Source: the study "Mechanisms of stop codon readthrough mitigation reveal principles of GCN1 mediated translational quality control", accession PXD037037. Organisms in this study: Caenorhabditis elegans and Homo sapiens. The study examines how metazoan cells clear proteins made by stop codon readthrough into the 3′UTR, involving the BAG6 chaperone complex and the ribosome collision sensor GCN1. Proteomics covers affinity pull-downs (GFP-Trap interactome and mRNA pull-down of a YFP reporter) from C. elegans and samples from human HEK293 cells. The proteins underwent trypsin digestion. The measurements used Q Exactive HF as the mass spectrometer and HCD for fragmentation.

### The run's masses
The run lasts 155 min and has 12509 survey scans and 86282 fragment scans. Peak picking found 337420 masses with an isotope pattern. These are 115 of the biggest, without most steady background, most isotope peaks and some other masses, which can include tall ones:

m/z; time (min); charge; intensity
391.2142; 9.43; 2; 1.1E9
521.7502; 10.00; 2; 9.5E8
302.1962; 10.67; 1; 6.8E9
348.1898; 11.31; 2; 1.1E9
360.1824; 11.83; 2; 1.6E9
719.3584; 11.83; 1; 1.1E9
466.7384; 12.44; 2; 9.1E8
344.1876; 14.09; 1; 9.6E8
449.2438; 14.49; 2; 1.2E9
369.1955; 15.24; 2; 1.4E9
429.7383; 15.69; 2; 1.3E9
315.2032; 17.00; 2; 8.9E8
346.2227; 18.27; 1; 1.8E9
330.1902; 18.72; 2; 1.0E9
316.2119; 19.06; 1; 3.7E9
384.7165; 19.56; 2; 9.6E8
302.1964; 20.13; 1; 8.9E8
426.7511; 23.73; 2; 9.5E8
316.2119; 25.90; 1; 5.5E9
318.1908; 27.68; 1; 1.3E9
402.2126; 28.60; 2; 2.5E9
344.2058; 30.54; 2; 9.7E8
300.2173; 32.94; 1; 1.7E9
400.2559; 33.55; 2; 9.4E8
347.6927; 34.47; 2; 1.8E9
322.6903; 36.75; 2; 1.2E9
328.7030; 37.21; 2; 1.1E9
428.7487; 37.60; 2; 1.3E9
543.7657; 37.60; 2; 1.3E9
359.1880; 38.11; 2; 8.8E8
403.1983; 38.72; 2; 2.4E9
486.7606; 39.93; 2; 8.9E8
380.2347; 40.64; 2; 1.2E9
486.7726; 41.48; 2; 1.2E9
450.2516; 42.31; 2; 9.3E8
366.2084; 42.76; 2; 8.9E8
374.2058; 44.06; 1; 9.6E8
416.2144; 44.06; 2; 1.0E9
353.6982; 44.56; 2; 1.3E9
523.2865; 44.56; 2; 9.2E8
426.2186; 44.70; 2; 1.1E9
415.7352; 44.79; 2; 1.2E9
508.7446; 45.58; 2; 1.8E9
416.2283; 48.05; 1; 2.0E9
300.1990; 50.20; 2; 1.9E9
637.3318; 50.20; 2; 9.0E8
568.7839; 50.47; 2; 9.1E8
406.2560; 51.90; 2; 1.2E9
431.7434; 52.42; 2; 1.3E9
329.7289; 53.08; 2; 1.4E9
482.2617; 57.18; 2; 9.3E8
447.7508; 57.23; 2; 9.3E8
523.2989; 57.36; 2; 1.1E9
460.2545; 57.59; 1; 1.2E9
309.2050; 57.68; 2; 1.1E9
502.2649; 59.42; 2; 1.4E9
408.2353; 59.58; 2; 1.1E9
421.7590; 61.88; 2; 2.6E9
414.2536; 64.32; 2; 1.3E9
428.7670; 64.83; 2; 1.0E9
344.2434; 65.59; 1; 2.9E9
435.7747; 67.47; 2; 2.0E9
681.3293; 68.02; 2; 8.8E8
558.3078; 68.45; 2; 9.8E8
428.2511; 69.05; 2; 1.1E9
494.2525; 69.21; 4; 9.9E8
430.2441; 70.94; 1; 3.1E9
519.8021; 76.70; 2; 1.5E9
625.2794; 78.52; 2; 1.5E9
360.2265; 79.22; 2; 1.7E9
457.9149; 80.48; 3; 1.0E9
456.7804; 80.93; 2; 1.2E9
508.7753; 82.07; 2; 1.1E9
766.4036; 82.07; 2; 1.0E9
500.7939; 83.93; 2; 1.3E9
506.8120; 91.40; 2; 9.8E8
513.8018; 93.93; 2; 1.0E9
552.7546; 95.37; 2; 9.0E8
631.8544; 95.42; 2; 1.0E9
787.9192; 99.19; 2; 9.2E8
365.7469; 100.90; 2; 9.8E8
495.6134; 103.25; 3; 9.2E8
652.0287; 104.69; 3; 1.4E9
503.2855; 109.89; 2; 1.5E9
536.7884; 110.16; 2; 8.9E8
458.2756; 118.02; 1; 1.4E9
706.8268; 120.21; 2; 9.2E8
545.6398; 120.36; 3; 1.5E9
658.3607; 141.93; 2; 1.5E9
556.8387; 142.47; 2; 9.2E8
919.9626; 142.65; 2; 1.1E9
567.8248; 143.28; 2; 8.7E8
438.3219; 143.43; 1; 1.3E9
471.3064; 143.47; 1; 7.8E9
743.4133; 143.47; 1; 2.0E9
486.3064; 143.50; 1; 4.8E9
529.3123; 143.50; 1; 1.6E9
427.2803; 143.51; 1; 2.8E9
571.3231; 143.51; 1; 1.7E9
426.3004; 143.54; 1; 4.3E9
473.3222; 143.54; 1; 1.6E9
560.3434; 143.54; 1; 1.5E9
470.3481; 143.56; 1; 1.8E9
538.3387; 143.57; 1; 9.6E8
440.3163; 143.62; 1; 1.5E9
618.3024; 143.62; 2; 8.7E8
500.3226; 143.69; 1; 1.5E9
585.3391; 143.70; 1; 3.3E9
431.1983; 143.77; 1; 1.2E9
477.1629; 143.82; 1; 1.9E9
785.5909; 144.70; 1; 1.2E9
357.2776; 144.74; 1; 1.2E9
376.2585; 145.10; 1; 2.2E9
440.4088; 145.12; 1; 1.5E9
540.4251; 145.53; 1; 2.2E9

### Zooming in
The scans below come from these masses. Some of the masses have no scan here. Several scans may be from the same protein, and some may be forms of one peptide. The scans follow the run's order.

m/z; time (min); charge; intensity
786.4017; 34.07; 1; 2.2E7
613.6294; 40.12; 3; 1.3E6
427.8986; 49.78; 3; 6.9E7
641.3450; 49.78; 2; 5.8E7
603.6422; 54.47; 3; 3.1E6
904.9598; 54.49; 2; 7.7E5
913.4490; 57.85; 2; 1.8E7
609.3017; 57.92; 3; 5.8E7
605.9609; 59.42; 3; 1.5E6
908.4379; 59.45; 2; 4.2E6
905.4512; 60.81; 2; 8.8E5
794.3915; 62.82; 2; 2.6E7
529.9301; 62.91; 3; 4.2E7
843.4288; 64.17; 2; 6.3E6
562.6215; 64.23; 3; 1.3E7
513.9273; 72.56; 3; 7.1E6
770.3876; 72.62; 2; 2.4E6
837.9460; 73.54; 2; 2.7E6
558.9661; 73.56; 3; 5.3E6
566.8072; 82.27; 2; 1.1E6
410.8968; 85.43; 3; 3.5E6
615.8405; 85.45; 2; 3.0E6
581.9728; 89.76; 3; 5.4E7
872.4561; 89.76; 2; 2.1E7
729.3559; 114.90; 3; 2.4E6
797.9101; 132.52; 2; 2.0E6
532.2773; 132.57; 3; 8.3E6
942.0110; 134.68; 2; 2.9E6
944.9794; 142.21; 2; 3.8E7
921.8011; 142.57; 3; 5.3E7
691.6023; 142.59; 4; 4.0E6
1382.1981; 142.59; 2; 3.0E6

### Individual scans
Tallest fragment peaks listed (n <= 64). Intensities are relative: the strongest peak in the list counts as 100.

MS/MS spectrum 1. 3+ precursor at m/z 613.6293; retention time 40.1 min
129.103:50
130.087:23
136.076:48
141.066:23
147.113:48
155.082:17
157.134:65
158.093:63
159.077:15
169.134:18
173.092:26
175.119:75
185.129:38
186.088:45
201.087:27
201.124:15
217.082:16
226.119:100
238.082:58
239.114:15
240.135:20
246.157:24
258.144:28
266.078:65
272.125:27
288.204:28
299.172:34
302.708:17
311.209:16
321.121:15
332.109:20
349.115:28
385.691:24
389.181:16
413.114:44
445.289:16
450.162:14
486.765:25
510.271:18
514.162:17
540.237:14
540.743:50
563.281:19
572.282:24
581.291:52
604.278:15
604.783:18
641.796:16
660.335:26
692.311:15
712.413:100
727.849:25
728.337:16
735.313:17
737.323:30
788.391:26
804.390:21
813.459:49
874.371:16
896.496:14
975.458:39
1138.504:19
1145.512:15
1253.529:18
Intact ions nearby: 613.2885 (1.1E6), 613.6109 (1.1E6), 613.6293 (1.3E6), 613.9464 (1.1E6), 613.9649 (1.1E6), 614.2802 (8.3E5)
Rank 1: EAAIATHSALHGGMSEEK (99%)
Peak labels: 147.11 = y1, 737.32 = y7, 874.37 = y8, 1145.51 = y11, 641.80 = y12^2+, 692.31 = y13^2+, 727.85 = y14^2+, 201.09 = b2, 272.13 = b3, 129.10 = y1-H2O, 130.09 = y1-NH3, 258.14 = y2-H2O, 173.09 = a2

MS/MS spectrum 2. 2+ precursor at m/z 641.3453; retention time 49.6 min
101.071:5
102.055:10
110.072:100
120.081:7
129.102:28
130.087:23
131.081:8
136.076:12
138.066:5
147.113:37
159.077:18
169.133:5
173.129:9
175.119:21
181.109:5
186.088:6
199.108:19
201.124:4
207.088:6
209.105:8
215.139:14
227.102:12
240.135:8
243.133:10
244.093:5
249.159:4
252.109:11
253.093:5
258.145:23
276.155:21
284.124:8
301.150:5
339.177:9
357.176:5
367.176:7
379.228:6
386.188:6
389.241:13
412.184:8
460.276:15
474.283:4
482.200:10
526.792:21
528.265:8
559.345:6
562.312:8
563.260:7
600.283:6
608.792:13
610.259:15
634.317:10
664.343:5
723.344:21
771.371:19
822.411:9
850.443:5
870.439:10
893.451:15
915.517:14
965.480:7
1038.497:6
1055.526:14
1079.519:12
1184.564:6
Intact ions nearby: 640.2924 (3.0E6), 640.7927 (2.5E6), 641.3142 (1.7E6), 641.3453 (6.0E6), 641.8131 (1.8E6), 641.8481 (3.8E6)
Rank 1: SAAHDQIVALEK (99%)
Peak labels: 147.11 = y1, 276.16 = y2, 389.24 = y3, 460.28 = y4, 559.35 = y5, 915.52 = y8, 526.79 = y9^2+, 562.31 = y10^2+, 159.08 = b2, 367.18 = b4, 482.20 = b5, 610.26 = b6, 723.34 = b7, 822.41 = b8, 893.45 = b9, 129.10 = y1-H2O, 130.09 = y1-NH3, 258.15 = y2-H2O, 131.08 = a2, 339.18 = a4, 181.11 = int(AH-CO), 209.11 = int(AH), 215.14 = int(LE-CO), 243.13 = int(LE), 244.09 = int(DQ), 253.09 = int(HD), 357.18 = int(DQI), 101.07 = imm(Q), 102.06 = imm(E), 110.07 = imm(H)

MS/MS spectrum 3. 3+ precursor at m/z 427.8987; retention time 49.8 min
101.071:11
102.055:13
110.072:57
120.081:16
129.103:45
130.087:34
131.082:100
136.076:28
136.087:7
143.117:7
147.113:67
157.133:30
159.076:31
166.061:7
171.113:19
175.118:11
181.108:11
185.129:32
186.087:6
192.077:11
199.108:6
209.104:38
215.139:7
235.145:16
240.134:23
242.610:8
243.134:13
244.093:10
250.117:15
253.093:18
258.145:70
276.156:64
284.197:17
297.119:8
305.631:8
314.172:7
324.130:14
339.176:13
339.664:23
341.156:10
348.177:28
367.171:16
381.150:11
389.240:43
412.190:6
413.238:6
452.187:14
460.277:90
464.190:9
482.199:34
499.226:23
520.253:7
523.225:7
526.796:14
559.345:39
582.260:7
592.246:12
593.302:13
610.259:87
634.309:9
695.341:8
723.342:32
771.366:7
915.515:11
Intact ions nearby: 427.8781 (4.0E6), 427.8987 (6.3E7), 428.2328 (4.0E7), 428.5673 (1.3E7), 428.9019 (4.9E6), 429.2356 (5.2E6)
The same neutral mass as scan 2, at another charge and at about the same time. Shared peaks include that scan's b6, b7, y1, y2, y3, y4, y5 and y8.
Rank 1: SAAHDQIVALEK (99%)
Peak labels: 147.11 = y1, 276.16 = y2, 389.24 = y3, 460.28 = y4, 559.35 = y5, 915.52 = y8, 159.08 = b2, 367.17 = b4, 482.20 = b5, 610.26 = b6, 305.63 = b6^2+, 723.34 = b7, 129.10 = y1-H2O, 130.09 = y1-NH3, 258.15 = y2-H2O, 464.19 = b5-H2O, 592.25 = b6-H2O, 297.12 = b6-NH3^2+, 131.08 = a2, 339.18 = a4, 582.26 = a6, 143.12 = int(VA-CO), 157.13 = int(AL-CO), 171.11 = int(VA), 181.11 = int(AH-CO), 185.13 = int(AL), 209.10 = int(AH), 215.14 = int(LE-CO), 243.13 = int(LE), 244.09 = int(DQ), 253.09 = int(HD), 284.20 = int(IVA), 314.17 = int(ALE), 324.13 = int(AHD), 381.15 = int(HDQ), 413.24 = int(VALE), 452.19 = int(AHDQ), 101.07 = imm(Q), 102.06 = imm(E), 110.07 = imm(H)

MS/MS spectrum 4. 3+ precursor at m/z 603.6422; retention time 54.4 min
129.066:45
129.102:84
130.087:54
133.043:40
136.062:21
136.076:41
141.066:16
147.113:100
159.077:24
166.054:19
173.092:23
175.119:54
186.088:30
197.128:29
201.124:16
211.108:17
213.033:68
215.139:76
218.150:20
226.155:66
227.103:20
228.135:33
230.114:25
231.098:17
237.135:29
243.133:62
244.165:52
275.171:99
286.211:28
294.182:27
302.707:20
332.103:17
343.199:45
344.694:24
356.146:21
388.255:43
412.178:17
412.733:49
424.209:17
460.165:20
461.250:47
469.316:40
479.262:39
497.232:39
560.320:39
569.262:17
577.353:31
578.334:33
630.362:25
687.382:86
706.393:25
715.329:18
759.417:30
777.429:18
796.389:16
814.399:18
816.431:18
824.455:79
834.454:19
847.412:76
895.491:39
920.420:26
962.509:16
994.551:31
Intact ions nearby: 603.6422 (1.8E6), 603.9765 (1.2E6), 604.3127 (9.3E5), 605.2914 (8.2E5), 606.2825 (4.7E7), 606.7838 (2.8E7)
Rank 1: EIVHVQAGQC(cam)GNQIGAK (99%)
Peak labels: 147.11 = y1, 218.15 = y2, 275.17 = y3, 388.26 = y4, 630.36 = y6, 687.38 = y7, 847.41 = y8, 424.21 = y8^2+, 243.13 = b2, 479.26 = b4, 578.33 = b5, 706.39 = b6, 777.43 = b7, 834.45 = b8, 962.51 = b9, 796.39 = b15^2+, 129.10 = y1-H2O, 130.09 = y1-NH3, 201.12 = y2-NH3, 461.25 = b4-H2O, 560.32 = b5-H2O, 344.69 = b6-H2O^2+, 759.42 = b7-H2O, 816.43 = b8-H2O, 215.14 = a2, 129.07 = int(AG), 186.09 = int(GQ), 228.14 = int(VQ), 237.14 = int(VH), 332.10 = int(C(cam)GN), 460.17 = int(QC(cam)GN), 133.04 = imm(C(cam))

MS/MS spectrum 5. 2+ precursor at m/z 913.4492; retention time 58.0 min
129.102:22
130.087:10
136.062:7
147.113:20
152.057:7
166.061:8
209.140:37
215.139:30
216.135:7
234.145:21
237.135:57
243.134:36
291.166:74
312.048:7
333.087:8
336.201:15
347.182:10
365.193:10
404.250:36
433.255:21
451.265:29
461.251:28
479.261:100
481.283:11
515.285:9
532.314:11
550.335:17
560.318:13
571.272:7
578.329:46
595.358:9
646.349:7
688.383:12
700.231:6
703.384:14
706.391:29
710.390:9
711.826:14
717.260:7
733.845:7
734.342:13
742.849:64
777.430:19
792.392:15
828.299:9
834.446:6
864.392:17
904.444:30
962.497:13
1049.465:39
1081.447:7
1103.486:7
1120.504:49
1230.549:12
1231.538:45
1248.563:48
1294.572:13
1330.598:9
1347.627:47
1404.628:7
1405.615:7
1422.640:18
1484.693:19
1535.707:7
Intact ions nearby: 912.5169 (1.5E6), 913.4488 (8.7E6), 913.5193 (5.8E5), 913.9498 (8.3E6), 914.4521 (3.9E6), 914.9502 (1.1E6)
Rank 1: EIVHVQAGQC(cam)GN(deam)QIGSK (90%)
Peak labels: 147.11 = y1, 234.15 = y2, 291.17 = y3, 404.25 = y4, 532.31 = y5, 864.39 = y8, 1049.47 = y10, 1120.50 = y11, 1248.56 = y12, 1347.63 = y13, 1484.69 = y14, 742.85 = y14^2+, 243.13 = b2, 479.26 = b4, 578.33 = b5, 706.39 = b6, 777.43 = b7, 834.45 = b8, 962.50 = b9, 1294.57 = b12, 1422.64 = b13, 711.83 = b13^2+, 129.10 = y1-H2O, 130.09 = y1-NH3, 216.14 = y2-H2O, 515.29 = y5-NH3, 1103.49 = y11-NH3, 1230.55 = y12-H2O, 1231.54 = y12-NH3, 1330.60 = y13-NH3, 733.85 = y14-H2O^2+, 734.34 = y14-NH3^2+, 461.25 = b4-H2O, 560.32 = b5-H2O, 688.38 = b6-H2O, 1404.63 = b13-H2O, 1405.62 = b13-NH3, 215.14 = a2, 451.27 = a4, 550.34 = a5, 904.44 = p-H2O^2+, 209.14 = int(VH-CO), 237.14 = int(VH), 333.09 = int(C(cam)GN(deam)), 336.20 = int(VHV), 365.19 = int(HVQ)

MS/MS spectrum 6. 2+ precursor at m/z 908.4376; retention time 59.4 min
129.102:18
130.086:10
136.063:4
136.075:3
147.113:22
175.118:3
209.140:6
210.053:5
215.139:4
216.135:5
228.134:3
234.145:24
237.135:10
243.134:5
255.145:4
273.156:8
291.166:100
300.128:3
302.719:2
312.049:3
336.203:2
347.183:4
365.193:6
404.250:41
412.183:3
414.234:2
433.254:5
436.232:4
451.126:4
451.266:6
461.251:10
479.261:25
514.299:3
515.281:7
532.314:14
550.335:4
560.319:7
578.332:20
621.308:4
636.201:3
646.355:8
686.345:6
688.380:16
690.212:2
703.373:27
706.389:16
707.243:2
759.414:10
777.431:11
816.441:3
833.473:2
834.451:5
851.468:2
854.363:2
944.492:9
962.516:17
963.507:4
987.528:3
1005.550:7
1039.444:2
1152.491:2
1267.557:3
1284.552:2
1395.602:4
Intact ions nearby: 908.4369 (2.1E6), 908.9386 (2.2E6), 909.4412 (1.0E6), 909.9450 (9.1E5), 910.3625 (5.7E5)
Compared with scan 5, the neutral mass is about 10.02 Da lighter. Shared peaks include that scan's b7, b8, b9, y1, y2, y3, y4 and y5. Moved by the same mass: scan 5's b12 to 1284.55, y8 to 854.36, y10 to 1039.44.
Rank 1: EIVHVQAGQC(triox)GNQIGSK (90%)
Peak labels: 147.11 = y1, 234.15 = y2, 291.17 = y3, 404.25 = y4, 532.31 = y5, 646.36 = y6, 703.37 = y7, 854.36 = y8, 1039.44 = y10, 243.13 = b2, 479.26 = b4, 578.33 = b5, 706.39 = b6, 777.43 = b7, 834.45 = b8, 962.52 = b9, 1284.55 = b12, 129.10 = y1-H2O, 130.09 = y1-NH3, 216.14 = y2-H2O, 273.16 = y3-H2O, 514.30 = y5-H2O, 515.28 = y5-NH3, 686.35 = y7-NH3, 461.25 = b4-H2O, 560.32 = b5-H2O, 688.38 = b6-H2O, 759.41 = b7-H2O, 816.44 = b8-H2O, 944.49 = b9-H2O, 1152.49 = b11-H2O, 1267.56 = b12-NH3, 1395.60 = b13-NH3, 215.14 = a2, 451.27 = a4, 550.34 = a5, 209.14 = int(VH-CO), 228.13 = int(VQ), 237.14 = int(VH), 300.13 = int(GNQ), 336.20 = int(VHV), 365.19 = int(HVQ), 436.23 = int(HVQA), 451.13 = int(QC(triox)GN)

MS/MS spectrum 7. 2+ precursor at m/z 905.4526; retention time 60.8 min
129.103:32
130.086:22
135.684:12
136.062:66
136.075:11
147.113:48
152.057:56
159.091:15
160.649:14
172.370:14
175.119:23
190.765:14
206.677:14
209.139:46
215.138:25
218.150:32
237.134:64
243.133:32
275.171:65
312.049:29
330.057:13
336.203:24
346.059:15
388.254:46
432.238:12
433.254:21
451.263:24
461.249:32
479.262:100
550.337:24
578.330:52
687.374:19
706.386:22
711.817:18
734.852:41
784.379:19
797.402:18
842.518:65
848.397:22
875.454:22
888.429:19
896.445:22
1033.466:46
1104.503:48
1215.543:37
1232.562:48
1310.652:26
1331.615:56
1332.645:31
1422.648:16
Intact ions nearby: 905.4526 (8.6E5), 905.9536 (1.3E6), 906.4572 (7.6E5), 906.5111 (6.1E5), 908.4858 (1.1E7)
Rank 1: EIVHVQAGQC(cam)GNQ(deam)IGAK (35%); or EIVHVQAGQC(cam)GN(deam)QIGAK (30%); or EIVHVQAGQ(deam)C(cam)GNQIGAK (25%)
Localization is not certain.
Peak labels for the leading candidate: 147.11 = y1, 218.15 = y2, 275.17 = y3, 388.25 = y4, 848.40 = y8, 1033.47 = y10, 1104.50 = y11, 1232.56 = y12, 1331.62 = y13, 734.85 = y14^2+, 784.38 = y15^2+, 243.13 = b2, 479.26 = b4, 578.33 = b5, 706.39 = b6, 1422.65 = b13, 711.82 = b13^2+, 129.10 = y1-H2O, 130.09 = y1-NH3, 1215.54 = y12-NH3, 461.25 = b4-H2O, 215.14 = a2, 451.26 = a4, 550.34 = a5, 896.45 = p-H2O^2+, 209.14 = int(VH-CO), 237.13 = int(VH), 336.20 = int(VHV)

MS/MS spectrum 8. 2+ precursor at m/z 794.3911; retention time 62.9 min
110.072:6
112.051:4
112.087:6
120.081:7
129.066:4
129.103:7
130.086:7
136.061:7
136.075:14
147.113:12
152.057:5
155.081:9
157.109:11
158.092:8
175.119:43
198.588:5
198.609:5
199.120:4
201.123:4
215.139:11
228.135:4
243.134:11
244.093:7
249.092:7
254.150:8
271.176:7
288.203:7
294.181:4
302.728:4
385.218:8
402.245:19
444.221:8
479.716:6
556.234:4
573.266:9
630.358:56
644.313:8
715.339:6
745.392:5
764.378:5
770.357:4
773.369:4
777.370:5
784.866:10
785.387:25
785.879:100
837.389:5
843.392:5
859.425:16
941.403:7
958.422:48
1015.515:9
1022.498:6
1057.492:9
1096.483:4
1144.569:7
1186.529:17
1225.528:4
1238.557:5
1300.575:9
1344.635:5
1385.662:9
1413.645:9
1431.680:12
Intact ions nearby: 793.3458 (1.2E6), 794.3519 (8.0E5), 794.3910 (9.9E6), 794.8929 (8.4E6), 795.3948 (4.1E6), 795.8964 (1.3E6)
Rank 1: RSAEEAAQDVENLR (99%)
Peak labels: 175.12 = y1, 288.20 = y2, 402.25 = y3, 630.36 = y5, 745.39 = y6, 1015.52 = y9, 1144.57 = y10, 1344.64 = y12, 1431.68 = y13, 444.22 = b4, 573.27 = b5, 715.34 = b7, 843.39 = b8, 958.42 = b9, 479.72 = b9^2+, 1057.49 = b10, 1186.53 = b11, 1300.58 = b12, 1413.65 = b13, 157.11 = y1-H2O, 158.09 = y1-NH3, 271.18 = y2-NH3, 385.22 = y3-NH3, 556.23 = b5-NH3, 941.40 = b9-NH3, 1385.66 = a13, 785.39 = p-H2O^2+, 785.88 = p-NH3^2+, 228.14 = int(NL), 244.09 = int(QD), 112.09 = imm(R-NH3)

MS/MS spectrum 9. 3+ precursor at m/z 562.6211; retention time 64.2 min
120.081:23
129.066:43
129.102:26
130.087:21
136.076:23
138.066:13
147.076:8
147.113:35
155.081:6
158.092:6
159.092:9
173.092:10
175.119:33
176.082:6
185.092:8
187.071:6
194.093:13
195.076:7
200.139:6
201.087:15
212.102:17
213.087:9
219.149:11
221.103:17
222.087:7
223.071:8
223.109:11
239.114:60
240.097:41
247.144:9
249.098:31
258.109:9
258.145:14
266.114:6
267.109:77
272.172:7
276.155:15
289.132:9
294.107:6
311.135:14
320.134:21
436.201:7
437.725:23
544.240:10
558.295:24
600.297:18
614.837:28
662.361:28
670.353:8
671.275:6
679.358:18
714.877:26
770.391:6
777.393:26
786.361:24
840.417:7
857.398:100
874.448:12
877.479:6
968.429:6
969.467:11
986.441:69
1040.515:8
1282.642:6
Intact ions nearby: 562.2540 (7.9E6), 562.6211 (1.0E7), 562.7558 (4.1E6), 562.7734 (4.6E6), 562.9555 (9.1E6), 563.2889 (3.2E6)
Rank 1: EQAEINDRLNNLEK (90%)
Peak labels: 147.11 = y1, 276.16 = y2, 558.30 = y9^2+, 614.84 = y10^2+, 679.36 = y11^2+, 714.88 = y12^2+, 258.11 = b2, 129.10 = y1-H2O, 130.09 = y1-NH3, 258.15 = y2-H2O, 600.30 = y5-NH3, 670.35 = y11-H2O^2+, 770.39 = y13-NH3^2+, 240.10 = b2-H2O, 311.14 = b3-H2O

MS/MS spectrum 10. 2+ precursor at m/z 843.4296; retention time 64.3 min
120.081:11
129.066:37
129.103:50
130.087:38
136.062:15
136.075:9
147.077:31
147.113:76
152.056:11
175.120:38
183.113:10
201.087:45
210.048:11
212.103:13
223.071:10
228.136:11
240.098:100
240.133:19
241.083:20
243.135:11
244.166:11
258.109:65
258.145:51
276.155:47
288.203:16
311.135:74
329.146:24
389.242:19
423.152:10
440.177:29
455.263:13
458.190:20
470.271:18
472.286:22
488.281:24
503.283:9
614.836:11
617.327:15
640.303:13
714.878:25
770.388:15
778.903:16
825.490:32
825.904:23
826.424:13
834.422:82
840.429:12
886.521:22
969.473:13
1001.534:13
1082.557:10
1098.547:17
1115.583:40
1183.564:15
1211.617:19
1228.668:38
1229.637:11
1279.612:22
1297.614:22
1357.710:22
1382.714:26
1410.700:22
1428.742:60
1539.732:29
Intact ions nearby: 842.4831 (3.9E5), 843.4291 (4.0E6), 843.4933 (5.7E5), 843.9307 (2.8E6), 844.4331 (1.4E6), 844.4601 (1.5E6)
The same neutral mass as scan 9, at another charge and at about the same time. Shared peaks include that scan's b2, y1, y2, y10^2+ and y12^2+.
Rank 1: EQAEINDRLNNLEK (99%)
Peak labels: 147.11 = y1, 276.16 = y2, 389.24 = y3, 503.28 = y4, 617.33 = y5, 886.52 = y7, 1001.53 = y8, 1115.58 = y9, 1228.67 = y10, 614.84 = y10^2+, 1357.71 = y11, 1428.74 = y12, 714.88 = y12^2+, 778.90 = y13^2+, 258.11 = b2, 329.15 = b3, 458.19 = b4, 1183.56 = b10, 1297.61 = b11, 1410.70 = b12, 1539.73 = b13, 129.10 = y1-H2O, 130.09 = y1-NH3, 258.15 = y2-H2O, 1098.55 = y9-NH3, 240.10 = b2-H2O, 241.08 = b2-NH3, 311.14 = b3-H2O, 440.18 = b4-H2O, 1279.61 = b11-H2O, 640.30 = b11-H2O^2+, 834.42 = p-H2O^2+, 201.09 = int(AE), 228.14 = int(IN), 243.14 = int(EI), 455.26 = int(LNNL)

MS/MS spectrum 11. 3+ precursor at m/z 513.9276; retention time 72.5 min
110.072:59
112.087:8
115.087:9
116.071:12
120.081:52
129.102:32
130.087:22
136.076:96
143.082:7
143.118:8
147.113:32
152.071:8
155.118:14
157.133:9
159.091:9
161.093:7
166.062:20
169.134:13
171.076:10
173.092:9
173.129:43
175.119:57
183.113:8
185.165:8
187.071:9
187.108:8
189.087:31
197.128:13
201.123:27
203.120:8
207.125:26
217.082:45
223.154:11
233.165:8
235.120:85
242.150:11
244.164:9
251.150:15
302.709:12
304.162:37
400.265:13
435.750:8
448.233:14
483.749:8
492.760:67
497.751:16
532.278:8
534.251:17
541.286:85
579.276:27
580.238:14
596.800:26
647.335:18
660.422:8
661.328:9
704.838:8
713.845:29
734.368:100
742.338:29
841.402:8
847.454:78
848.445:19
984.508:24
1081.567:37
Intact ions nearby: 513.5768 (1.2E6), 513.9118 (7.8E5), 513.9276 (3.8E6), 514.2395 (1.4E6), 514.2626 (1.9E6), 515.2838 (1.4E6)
Rank 1: ISEEPHLSLTEER (99%)
Peak labels: 175.12 = y1, 304.16 = y2, 534.25 = y4, 647.34 = y5, 734.37 = y6, 847.45 = y7, 984.51 = y8, 492.76 = y8^2+, 1081.57 = y9, 541.29 = y9^2+, 713.85 = y12^2+, 201.12 = b2, 483.75 = y8-H2O^2+, 532.28 = y9-H2O^2+, 596.80 = y10-H2O^2+, 661.33 = y11-H2O^2+, 704.84 = y12-H2O^2+, 183.11 = b2-H2O, 173.13 = a2, 189.09 = int(SE-CO), 207.13 = int(PH-CO), 217.08 = int(SE), 223.15 = int(HL-CO), 235.12 = int(PH), 251.15 = int(HL), 110.07 = imm(H), 112.09 = imm(R-NH3)

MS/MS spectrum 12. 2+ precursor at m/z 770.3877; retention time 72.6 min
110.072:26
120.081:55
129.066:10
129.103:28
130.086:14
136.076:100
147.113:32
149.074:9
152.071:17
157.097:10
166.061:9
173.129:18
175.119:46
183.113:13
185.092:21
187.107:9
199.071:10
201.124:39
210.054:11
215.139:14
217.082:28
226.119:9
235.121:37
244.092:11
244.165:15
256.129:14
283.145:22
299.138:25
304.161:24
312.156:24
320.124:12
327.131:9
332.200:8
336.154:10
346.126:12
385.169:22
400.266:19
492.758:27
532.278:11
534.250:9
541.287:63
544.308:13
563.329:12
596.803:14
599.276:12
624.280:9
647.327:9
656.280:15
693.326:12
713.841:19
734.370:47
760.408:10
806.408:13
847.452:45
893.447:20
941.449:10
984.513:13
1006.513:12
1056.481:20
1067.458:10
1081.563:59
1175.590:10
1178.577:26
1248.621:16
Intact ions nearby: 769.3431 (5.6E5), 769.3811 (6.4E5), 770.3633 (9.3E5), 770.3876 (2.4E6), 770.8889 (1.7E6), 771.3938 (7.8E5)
Same neutral mass as scan 11, at another charge and at about the same time. The peaks in common include that scan's y5, y6, y7, y8, y8^2+, y9, y9^2+ and y12^2+.
Rank 1: ISEEPHLSLTEER (99%)
Peak labels: 175.12 = y1, 304.16 = y2, 534.25 = y4, 647.33 = y5, 734.37 = y6, 847.45 = y7, 984.51 = y8, 492.76 = y8^2+, 1081.56 = y9, 541.29 = y9^2+, 713.84 = y12^2+, 201.12 = b2, 693.33 = b6, 806.41 = b7, 893.45 = b8, 1006.51 = b9, 532.28 = y9-H2O^2+, 596.80 = y10-H2O^2+, 183.11 = b2-H2O, 312.16 = b3-H2O, 173.13 = a2, 199.07 = int(SE-H2O), 215.14 = int(LT), 217.08 = int(SE), 235.12 = int(PH), 346.13 = int(SEE), 110.07 = imm(H)

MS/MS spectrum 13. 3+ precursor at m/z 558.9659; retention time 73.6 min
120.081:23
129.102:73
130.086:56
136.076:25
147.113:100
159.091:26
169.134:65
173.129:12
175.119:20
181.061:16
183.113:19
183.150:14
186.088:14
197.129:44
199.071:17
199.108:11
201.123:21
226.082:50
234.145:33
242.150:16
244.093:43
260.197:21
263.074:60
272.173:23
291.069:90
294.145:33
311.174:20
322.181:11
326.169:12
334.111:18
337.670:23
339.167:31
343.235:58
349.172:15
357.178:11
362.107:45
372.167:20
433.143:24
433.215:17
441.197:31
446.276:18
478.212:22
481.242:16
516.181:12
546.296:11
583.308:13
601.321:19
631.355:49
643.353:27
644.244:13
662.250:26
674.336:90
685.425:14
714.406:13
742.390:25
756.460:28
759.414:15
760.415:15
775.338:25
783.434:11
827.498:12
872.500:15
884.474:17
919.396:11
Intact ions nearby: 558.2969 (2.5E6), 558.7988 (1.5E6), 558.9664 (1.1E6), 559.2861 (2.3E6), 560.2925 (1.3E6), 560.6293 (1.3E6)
Rank 1: KLEETLSTVPVEDSK (99%)
Peak labels: 147.11 = y1, 234.15 = y2, 349.17 = y3, 478.21 = y4, 674.34 = y6, 337.67 = y6^2+, 481.24 = y9^2+, 601.32 = b5, 714.41 = b6, 129.10 = y1-H2O, 130.09 = y1-NH3, 583.31 = b5-H2O, 783.43 = b7-H2O, 884.47 = b8-H2O, 343.24 = a3, 326.17 = int(PVE), 441.20 = int(PVED)

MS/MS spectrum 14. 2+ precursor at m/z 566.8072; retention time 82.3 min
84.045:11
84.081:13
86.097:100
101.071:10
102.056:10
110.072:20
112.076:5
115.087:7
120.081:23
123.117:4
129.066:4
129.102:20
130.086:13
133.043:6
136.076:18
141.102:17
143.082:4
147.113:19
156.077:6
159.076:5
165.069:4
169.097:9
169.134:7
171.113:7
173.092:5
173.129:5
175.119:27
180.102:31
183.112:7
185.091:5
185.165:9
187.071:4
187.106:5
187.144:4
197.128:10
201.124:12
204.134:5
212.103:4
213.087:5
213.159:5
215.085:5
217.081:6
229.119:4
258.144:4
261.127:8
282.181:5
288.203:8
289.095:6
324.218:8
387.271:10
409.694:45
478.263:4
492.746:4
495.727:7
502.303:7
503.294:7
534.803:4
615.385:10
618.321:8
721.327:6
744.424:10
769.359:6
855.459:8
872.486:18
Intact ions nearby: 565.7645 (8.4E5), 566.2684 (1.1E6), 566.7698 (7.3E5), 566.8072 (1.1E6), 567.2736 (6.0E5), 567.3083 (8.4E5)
Rank 1: IM(ox)QEIDVLR (99%)
Peak labels: 175.12 = y1, 288.20 = y2, 387.27 = y3, 502.30 = y4, 615.39 = y5, 744.42 = y6, 872.49 = y7, 261.13 = b2, 855.46 = y7-NH3, 197.13 = b2-CH4SO, 534.80 = p-CH4SO^2+, 84.05 = imm(E-H2O), 86.10 = imm(L/I), 101.07 = imm(Q), 102.06 = imm(E)

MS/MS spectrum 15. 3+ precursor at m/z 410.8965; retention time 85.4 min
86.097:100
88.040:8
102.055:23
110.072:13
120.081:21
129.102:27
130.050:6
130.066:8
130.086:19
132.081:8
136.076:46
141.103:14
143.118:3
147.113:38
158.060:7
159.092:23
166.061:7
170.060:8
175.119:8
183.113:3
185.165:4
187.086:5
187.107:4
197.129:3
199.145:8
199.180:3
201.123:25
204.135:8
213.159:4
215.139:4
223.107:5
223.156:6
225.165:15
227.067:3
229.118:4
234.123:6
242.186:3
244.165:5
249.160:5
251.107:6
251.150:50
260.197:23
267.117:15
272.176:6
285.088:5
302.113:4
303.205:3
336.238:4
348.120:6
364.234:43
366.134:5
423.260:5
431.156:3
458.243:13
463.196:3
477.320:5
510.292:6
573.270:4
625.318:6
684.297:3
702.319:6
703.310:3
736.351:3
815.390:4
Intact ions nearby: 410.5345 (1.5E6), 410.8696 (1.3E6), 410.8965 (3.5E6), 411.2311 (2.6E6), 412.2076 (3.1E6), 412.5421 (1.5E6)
Rank 1: LHIIEDSYLK (99%)
Peak labels: 147.11 = y1, 260.20 = y2, 423.26 = y3, 510.29 = y4, 625.32 = y5, 251.15 = b2, 364.23 = b3, 477.32 = b4, 129.10 = y1-H2O, 130.09 = y1-NH3, 242.19 = y2-H2O, 736.35 = y6-H2O, 223.16 = a2, 336.24 = a3, 86.10 = imm(L/I), 88.04 = imm(D), 102.06 = imm(E), 110.07 = imm(H), 136.08 = imm(Y)

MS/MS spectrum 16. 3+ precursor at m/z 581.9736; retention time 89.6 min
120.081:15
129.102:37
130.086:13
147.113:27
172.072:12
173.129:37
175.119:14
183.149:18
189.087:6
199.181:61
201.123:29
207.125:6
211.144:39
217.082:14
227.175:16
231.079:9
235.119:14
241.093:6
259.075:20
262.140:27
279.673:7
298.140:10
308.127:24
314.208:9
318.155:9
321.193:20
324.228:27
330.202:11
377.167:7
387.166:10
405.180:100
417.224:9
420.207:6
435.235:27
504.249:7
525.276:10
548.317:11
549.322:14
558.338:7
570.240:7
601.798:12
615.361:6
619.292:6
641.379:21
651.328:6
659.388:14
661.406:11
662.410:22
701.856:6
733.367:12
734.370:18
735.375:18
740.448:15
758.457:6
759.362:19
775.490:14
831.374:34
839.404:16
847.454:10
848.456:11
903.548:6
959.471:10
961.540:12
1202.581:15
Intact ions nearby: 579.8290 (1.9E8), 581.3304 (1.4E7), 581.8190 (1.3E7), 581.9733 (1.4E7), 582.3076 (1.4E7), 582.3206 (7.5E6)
Rank 1: LLDTVSGVKPDELDDK (99%)
Peak labels: 147.11 = y1, 262.14 = y2, 377.17 = y3, 189.09 = y3^2+, 619.29 = y5, 831.37 = y7, 959.47 = y8, 1202.58 = y11, 601.80 = y11^2+, 651.33 = y12^2+, 701.86 = y13^2+, 759.36 = y14^2+, 227.18 = b2, 129.10 = y1-H2O, 130.09 = y1-NH3, 733.37 = b14-NH3^2+, 199.18 = a2, 314.21 = a3, 570.24 = int(PDELD)

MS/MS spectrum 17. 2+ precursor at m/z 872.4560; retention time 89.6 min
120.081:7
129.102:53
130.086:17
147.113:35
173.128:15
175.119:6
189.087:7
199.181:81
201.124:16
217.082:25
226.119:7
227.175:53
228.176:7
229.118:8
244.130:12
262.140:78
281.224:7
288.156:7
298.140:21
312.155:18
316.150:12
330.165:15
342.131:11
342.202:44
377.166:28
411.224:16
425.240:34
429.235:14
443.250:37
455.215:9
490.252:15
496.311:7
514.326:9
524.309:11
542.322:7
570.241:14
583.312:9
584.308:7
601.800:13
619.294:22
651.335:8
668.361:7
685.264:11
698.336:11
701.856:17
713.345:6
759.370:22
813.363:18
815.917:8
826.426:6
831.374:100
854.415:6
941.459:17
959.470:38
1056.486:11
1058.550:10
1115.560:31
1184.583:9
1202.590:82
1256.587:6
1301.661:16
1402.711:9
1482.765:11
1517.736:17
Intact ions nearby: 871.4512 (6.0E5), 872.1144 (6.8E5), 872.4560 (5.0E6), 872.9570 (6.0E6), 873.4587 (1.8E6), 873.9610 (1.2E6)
Same neutral mass as scan 16, at another charge and at about the same time. Shared peaks include scan 16's y5, y7, y8, y11, y11^2+, y12^2+, y13^2+ and y14^2+.
Rank 1: LLDTVSGVKPDELDDK (99%)
Peak labels: 147.11 = y1, 262.14 = y2, 377.17 = y3, 490.25 = y4, 619.29 = y5, 831.37 = y7, 959.47 = y8, 1115.56 = y10, 1202.59 = y11, 601.80 = y11^2+, 1301.66 = y12, 651.34 = y12^2+, 1402.71 = y13, 701.86 = y13^2+, 1517.74 = y14, 759.37 = y14^2+, 815.92 = y15^2+, 227.18 = b2, 342.20 = b3, 443.25 = b4, 542.32 = b5, 1482.77 = b14, 129.10 = y1-H2O, 130.09 = y1-NH3, 244.13 = y2-H2O, 813.36 = y7-H2O, 941.46 = y8-H2O, 1184.58 = y11-H2O, 425.24 = b4-H2O, 524.31 = b5-H2O, 668.36 = b7-H2O, 199.18 = a2, 514.33 = a5, 173.13 = int(TV-CO), 189.09 = int(DT-CO), 201.12 = int(TV), 217.08 = int(DT), 229.12 = int(LD), 288.16 = int(TVS), 298.14 = int(DTV-H2O), 312.16 = int(LDT-H2O), 316.15 = int(DTV), 330.17 = int(LDT), 342.13 = int(PDE), 429.24 = int(LDTV), 455.22 = int(PDEL), 570.24 = int(PDELD), 685.26 = int(PDELDD)

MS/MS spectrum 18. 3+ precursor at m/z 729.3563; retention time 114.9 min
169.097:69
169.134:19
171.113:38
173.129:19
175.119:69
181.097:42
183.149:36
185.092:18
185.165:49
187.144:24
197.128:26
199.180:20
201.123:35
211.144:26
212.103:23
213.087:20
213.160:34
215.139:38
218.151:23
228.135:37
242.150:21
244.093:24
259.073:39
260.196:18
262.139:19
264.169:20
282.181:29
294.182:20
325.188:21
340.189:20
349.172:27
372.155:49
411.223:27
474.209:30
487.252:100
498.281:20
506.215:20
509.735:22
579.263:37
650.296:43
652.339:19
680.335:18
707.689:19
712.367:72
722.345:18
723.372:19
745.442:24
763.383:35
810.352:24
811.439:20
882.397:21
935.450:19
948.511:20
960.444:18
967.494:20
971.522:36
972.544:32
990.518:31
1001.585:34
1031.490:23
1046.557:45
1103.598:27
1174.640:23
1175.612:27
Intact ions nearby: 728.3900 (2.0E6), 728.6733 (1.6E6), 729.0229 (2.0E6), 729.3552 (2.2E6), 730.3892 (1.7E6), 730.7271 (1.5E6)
Rank 1: M(ox)PADSLNEHALNLLATESDK picked at isotope +1 (70%); or MP(ox)ADSLNEHALNLLATESDK picked at isotope +1 (15%)
Localization is not certain.
Peak labels for the leading candidate: 262.14 = y2, 349.17 = y3, 579.26 = y5, 650.30 = y6, 763.38 = y7, 990.52 = y9, 1103.60 = y10, 1174.64 = y11, 935.45 = y17^2+, 506.22 = b9^2+, 487.25 = y9-NH3^2+, 712.37 = y13-NH3^2+, 181.10 = b2-CH4SO, 707.69 = p-CH4SO^3+

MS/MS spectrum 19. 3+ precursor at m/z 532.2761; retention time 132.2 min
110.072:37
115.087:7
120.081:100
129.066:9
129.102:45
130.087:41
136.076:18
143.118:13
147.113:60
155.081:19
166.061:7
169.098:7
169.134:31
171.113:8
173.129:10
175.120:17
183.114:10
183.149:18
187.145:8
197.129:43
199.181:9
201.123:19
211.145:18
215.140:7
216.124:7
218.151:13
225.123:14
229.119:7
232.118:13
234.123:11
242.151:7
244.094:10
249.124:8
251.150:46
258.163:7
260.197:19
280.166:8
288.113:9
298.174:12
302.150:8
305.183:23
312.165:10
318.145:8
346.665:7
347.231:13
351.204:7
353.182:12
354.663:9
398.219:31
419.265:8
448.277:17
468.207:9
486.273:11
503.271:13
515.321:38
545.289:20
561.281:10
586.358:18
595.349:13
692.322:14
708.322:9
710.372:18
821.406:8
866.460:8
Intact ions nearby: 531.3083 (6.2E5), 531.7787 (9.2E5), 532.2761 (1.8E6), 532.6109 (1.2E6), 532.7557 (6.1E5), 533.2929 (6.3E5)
Rank 1: unassigned

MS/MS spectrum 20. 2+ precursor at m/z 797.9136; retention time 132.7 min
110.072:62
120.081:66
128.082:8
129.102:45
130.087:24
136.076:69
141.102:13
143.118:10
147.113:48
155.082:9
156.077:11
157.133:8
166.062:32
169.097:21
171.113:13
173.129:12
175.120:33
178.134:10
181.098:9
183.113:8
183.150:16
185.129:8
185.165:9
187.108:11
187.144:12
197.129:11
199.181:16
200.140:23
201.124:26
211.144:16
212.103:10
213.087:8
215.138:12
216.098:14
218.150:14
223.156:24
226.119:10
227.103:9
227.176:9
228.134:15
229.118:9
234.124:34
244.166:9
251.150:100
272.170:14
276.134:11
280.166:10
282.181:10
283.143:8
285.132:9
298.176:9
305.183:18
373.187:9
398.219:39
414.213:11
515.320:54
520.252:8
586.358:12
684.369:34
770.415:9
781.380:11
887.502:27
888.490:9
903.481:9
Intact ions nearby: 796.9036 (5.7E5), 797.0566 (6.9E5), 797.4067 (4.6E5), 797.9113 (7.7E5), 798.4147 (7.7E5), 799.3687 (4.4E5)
Rank 1: LHFFM(ox)P(ox)GFAPLSAK (55%)
Peak labels: 147.11 = y1, 218.15 = y2, 305.18 = y3, 515.32 = y5, 586.36 = y6, 251.15 = b2, 398.22 = b3, 129.10 = y1-H2O, 130.09 = y1-NH3, 200.14 = y2-H2O, 201.12 = y2-NH3, 223.16 = a2, 276.13 = int(GFA), 280.17 = int(PLS-H2O), 282.18 = int(APL), 298.18 = int(PLS), 373.19 = int(GFAP), 110.07 = imm(H), 120.08 = imm(F)

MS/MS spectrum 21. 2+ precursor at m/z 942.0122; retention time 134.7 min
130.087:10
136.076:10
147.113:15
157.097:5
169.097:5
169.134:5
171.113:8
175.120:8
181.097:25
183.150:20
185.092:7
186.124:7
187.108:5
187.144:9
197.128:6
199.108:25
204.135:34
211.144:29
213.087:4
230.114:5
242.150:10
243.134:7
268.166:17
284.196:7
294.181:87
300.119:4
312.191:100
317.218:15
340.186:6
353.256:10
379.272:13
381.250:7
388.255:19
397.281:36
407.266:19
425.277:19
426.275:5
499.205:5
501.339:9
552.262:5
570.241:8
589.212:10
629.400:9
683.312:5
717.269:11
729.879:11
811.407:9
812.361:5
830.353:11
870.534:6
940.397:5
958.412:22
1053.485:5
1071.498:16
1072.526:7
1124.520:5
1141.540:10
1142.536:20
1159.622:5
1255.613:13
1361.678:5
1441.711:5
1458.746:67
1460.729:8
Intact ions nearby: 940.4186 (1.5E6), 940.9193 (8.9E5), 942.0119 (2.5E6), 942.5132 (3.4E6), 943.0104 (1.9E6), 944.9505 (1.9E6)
Rank 1: LPTIPSDSSDQLQIAIGK (99%)
Peak labels: 147.11 = y1, 204.14 = y2, 317.22 = y3, 388.26 = y4, 501.34 = y5, 629.40 = y6, 870.53 = y8, 1159.62 = y11, 1361.68 = y13, 1458.75 = y14, 729.88 = y14^2+, 211.14 = b2, 312.19 = b3, 425.28 = b4, 1141.54 = b11, 130.09 = y1-NH3, 186.12 = y2-H2O, 187.11 = y2-NH3, 1441.71 = y14-NH3, 294.18 = b3-H2O, 407.27 = b4-H2O, 1124.52 = b11-NH3, 183.15 = a2, 284.20 = a3, 397.28 = a4, 157.10 = int(PS-CO), 171.11 = int(IG), 181.10 = int(PT-H2O), 185.09 = int(PS), 199.11 = int(PT), 242.15 = int(QL), 300.12 = int(PSD), 589.21 = int(PSDSSD)

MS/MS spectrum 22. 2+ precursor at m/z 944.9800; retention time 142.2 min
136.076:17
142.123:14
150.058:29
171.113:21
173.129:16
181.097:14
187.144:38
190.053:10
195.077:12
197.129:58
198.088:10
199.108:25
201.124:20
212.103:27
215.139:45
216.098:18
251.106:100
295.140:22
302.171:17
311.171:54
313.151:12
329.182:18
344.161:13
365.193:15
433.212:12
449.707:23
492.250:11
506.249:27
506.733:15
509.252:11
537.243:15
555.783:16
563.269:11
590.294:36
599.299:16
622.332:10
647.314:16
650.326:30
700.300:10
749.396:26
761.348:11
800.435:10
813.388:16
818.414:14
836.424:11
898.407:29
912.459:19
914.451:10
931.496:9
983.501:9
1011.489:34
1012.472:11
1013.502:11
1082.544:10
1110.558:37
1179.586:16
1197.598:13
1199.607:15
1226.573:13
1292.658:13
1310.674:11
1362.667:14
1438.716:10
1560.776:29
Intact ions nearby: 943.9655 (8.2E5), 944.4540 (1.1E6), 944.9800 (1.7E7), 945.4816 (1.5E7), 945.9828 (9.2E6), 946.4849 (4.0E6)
Rank 1: LTNPTYGDLNHLVSLTM (99%)
Peak labels: 150.06 = y1, 251.11 = y2, 800.44 = y7, 1199.61 = y11, 1362.67 = y12, 1560.78 = y14, 215.14 = b2, 329.18 = b3, 1226.57 = b11, 1438.72 = b13, 433.21 = y4-H2O, 197.13 = b2-H2O, 311.17 = b3-H2O, 187.14 = a2, 295.14 = int(TNP-H2O), 302.17 = int(SLT), 313.15 = int(TNP), 365.19 = int(LNH), 136.08 = imm(Y)

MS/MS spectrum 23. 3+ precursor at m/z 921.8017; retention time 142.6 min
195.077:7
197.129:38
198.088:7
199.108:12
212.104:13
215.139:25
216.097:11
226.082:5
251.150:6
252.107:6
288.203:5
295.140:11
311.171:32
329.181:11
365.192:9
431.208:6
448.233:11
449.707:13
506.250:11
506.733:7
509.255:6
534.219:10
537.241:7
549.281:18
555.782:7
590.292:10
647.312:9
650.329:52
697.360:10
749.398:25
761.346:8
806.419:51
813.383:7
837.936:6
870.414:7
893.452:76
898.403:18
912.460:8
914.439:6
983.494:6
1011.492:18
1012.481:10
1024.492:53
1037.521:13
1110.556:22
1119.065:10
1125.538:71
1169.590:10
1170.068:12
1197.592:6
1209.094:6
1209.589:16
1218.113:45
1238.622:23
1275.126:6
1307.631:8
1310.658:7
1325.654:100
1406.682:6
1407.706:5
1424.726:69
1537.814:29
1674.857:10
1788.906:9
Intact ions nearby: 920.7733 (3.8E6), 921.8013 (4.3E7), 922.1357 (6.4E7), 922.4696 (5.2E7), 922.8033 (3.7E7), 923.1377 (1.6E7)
Compared with scan 22, this peptide measures about 874.44 Da heavier. Recurring here: scan 22's b2 and b3. Moved by the same mass: that scan's y1 to 1024.49 (y9 here), y2 to 1125.54 (y10 here), y7 to 1674.86 (y15 here).
Rank 1: LTNPTYGDLNHLVSLTMSGVTTC(cam)LR (99%)
Peak labels: 288.20 = y2, 448.23 = y3, 549.28 = y4, 650.33 = y5, 749.40 = y6, 806.42 = y7, 893.45 = y8, 1024.49 = y9, 1125.54 = y10, 1238.62 = y11, 1325.65 = y12, 1424.73 = y13, 1537.81 = y14, 1674.86 = y15, 837.94 = y15^2+, 1788.91 = y16, 1037.52 = y19^2+, 1119.07 = y20^2+, 1169.59 = y21^2+, 1218.11 = y22^2+, 1275.13 = y23^2+, 215.14 = b2, 329.18 = b3, 431.21 = y3-NH3, 1407.71 = y13-NH3, 1209.09 = y22-H2O^2+, 1209.59 = y22-NH3^2+, 197.13 = b2-H2O, 311.17 = b3-H2O, 198.09 = int(TN-H2O), 199.11 = int(PT), 212.10 = int(NP), 216.10 = int(TN), 251.15 = int(HL), 252.11 = int(NH), 365.19 = int(LNH), 534.22 = int(PTYGD)

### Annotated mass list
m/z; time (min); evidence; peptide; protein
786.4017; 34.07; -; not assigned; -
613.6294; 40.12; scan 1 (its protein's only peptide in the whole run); EAAIATHSALHGGMSEEK; F55A11.4 (rests on one peptide)
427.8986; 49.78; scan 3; SAAHDQIVALEK; anc-1
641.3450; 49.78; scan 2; SAAHDQIVALEK; anc-1
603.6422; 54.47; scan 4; EIVHVQAGQC(cam)GNQIGAK; a variant or close relative of tbb-2
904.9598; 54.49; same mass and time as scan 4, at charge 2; EIVHVQAGQC(cam)GNQIGAK; a variant or close relative of tbb-2
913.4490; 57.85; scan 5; EIVHVQAGQC(cam)GN(deam)QIGSK; tbb-2
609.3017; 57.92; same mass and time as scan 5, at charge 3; EIVHVQAGQC(cam)GN(deam)QIGSK; tbb-2
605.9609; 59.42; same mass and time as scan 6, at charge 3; EIVHVQAGQC(triox)GNQIGSK; tbb-2
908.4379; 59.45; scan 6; EIVHVQAGQC(triox)GNQIGSK; tbb-2
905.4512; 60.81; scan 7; EIVHVQAGQC(cam)GNQ(deam)IGAK (site uncertain); a variant or close relative of tbb-2
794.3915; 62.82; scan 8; RSAEEAAQDVENLR; anc-1
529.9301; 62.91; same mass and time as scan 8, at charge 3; RSAEEAAQDVENLR; anc-1
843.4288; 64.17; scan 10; EQAEINDRLNNLEK; anc-1
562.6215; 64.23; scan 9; EQAEINDRLNNLEK; anc-1
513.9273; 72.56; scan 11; ISEEPHLSLTEER; anc-1
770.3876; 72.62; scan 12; ISEEPHLSLTEER; anc-1
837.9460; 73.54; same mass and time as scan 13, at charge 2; KLEETLSTVPVEDSK; anc-1
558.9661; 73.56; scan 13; KLEETLSTVPVEDSK; anc-1
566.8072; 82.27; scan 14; IM(ox)QEIDVLR; anc-1
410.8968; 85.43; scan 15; LHIIEDSYLK; anc-1
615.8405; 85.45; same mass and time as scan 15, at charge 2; LHIIEDSYLK; anc-1
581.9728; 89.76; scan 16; LLDTVSGVKPDELDDK; anc-1
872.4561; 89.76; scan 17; LLDTVSGVKPDELDDK; anc-1
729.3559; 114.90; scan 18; M(ox)PADSLNEHALNLLATESDK picked at isotope +1 (site uncertain); anc-1
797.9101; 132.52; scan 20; LHFFM(ox)P(ox)GFAPLSAK (uncertain); tbb-2, if the peptide is right
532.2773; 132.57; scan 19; not assigned; -
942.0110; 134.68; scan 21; LPTIPSDSSDQLQIAIGK; anc-1
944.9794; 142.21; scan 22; LTNPTYGDLNHLVSLTM; tbb-2
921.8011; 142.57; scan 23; LTNPTYGDLNHLVSLTMSGVTTC(cam)LR; tbb-2
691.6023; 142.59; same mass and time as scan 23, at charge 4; LTNPTYGDLNHLVSLTMSGVTTC(cam)LR; tbb-2
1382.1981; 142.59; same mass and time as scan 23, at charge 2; LTNPTYGDLNHLVSLTMSGVTTC(cam)LR; tbb-2

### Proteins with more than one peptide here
- Scans 2, 3, 8, 9, 10, 11, 12, 13, 14, 15, 16, 17, 18 and 21: 10 peptides of Nuclear anchorage protein 1 (anc-1, Q9N4M4). These scans cover residues 1507-1516, 2609-2623, 2782-2799, 2824-2843, 2852-2860, 2883-2895, 2998-3009, 3273-3286, 3498-3513 and 3666-3679 of its 8545 residues.
- Scans 4, 5, 6, 7, 22 and 23: 4 peptides of Tubulin beta-2 chain (tbb-2, P52275) or of its close relatives. Scan 20 may belong here too.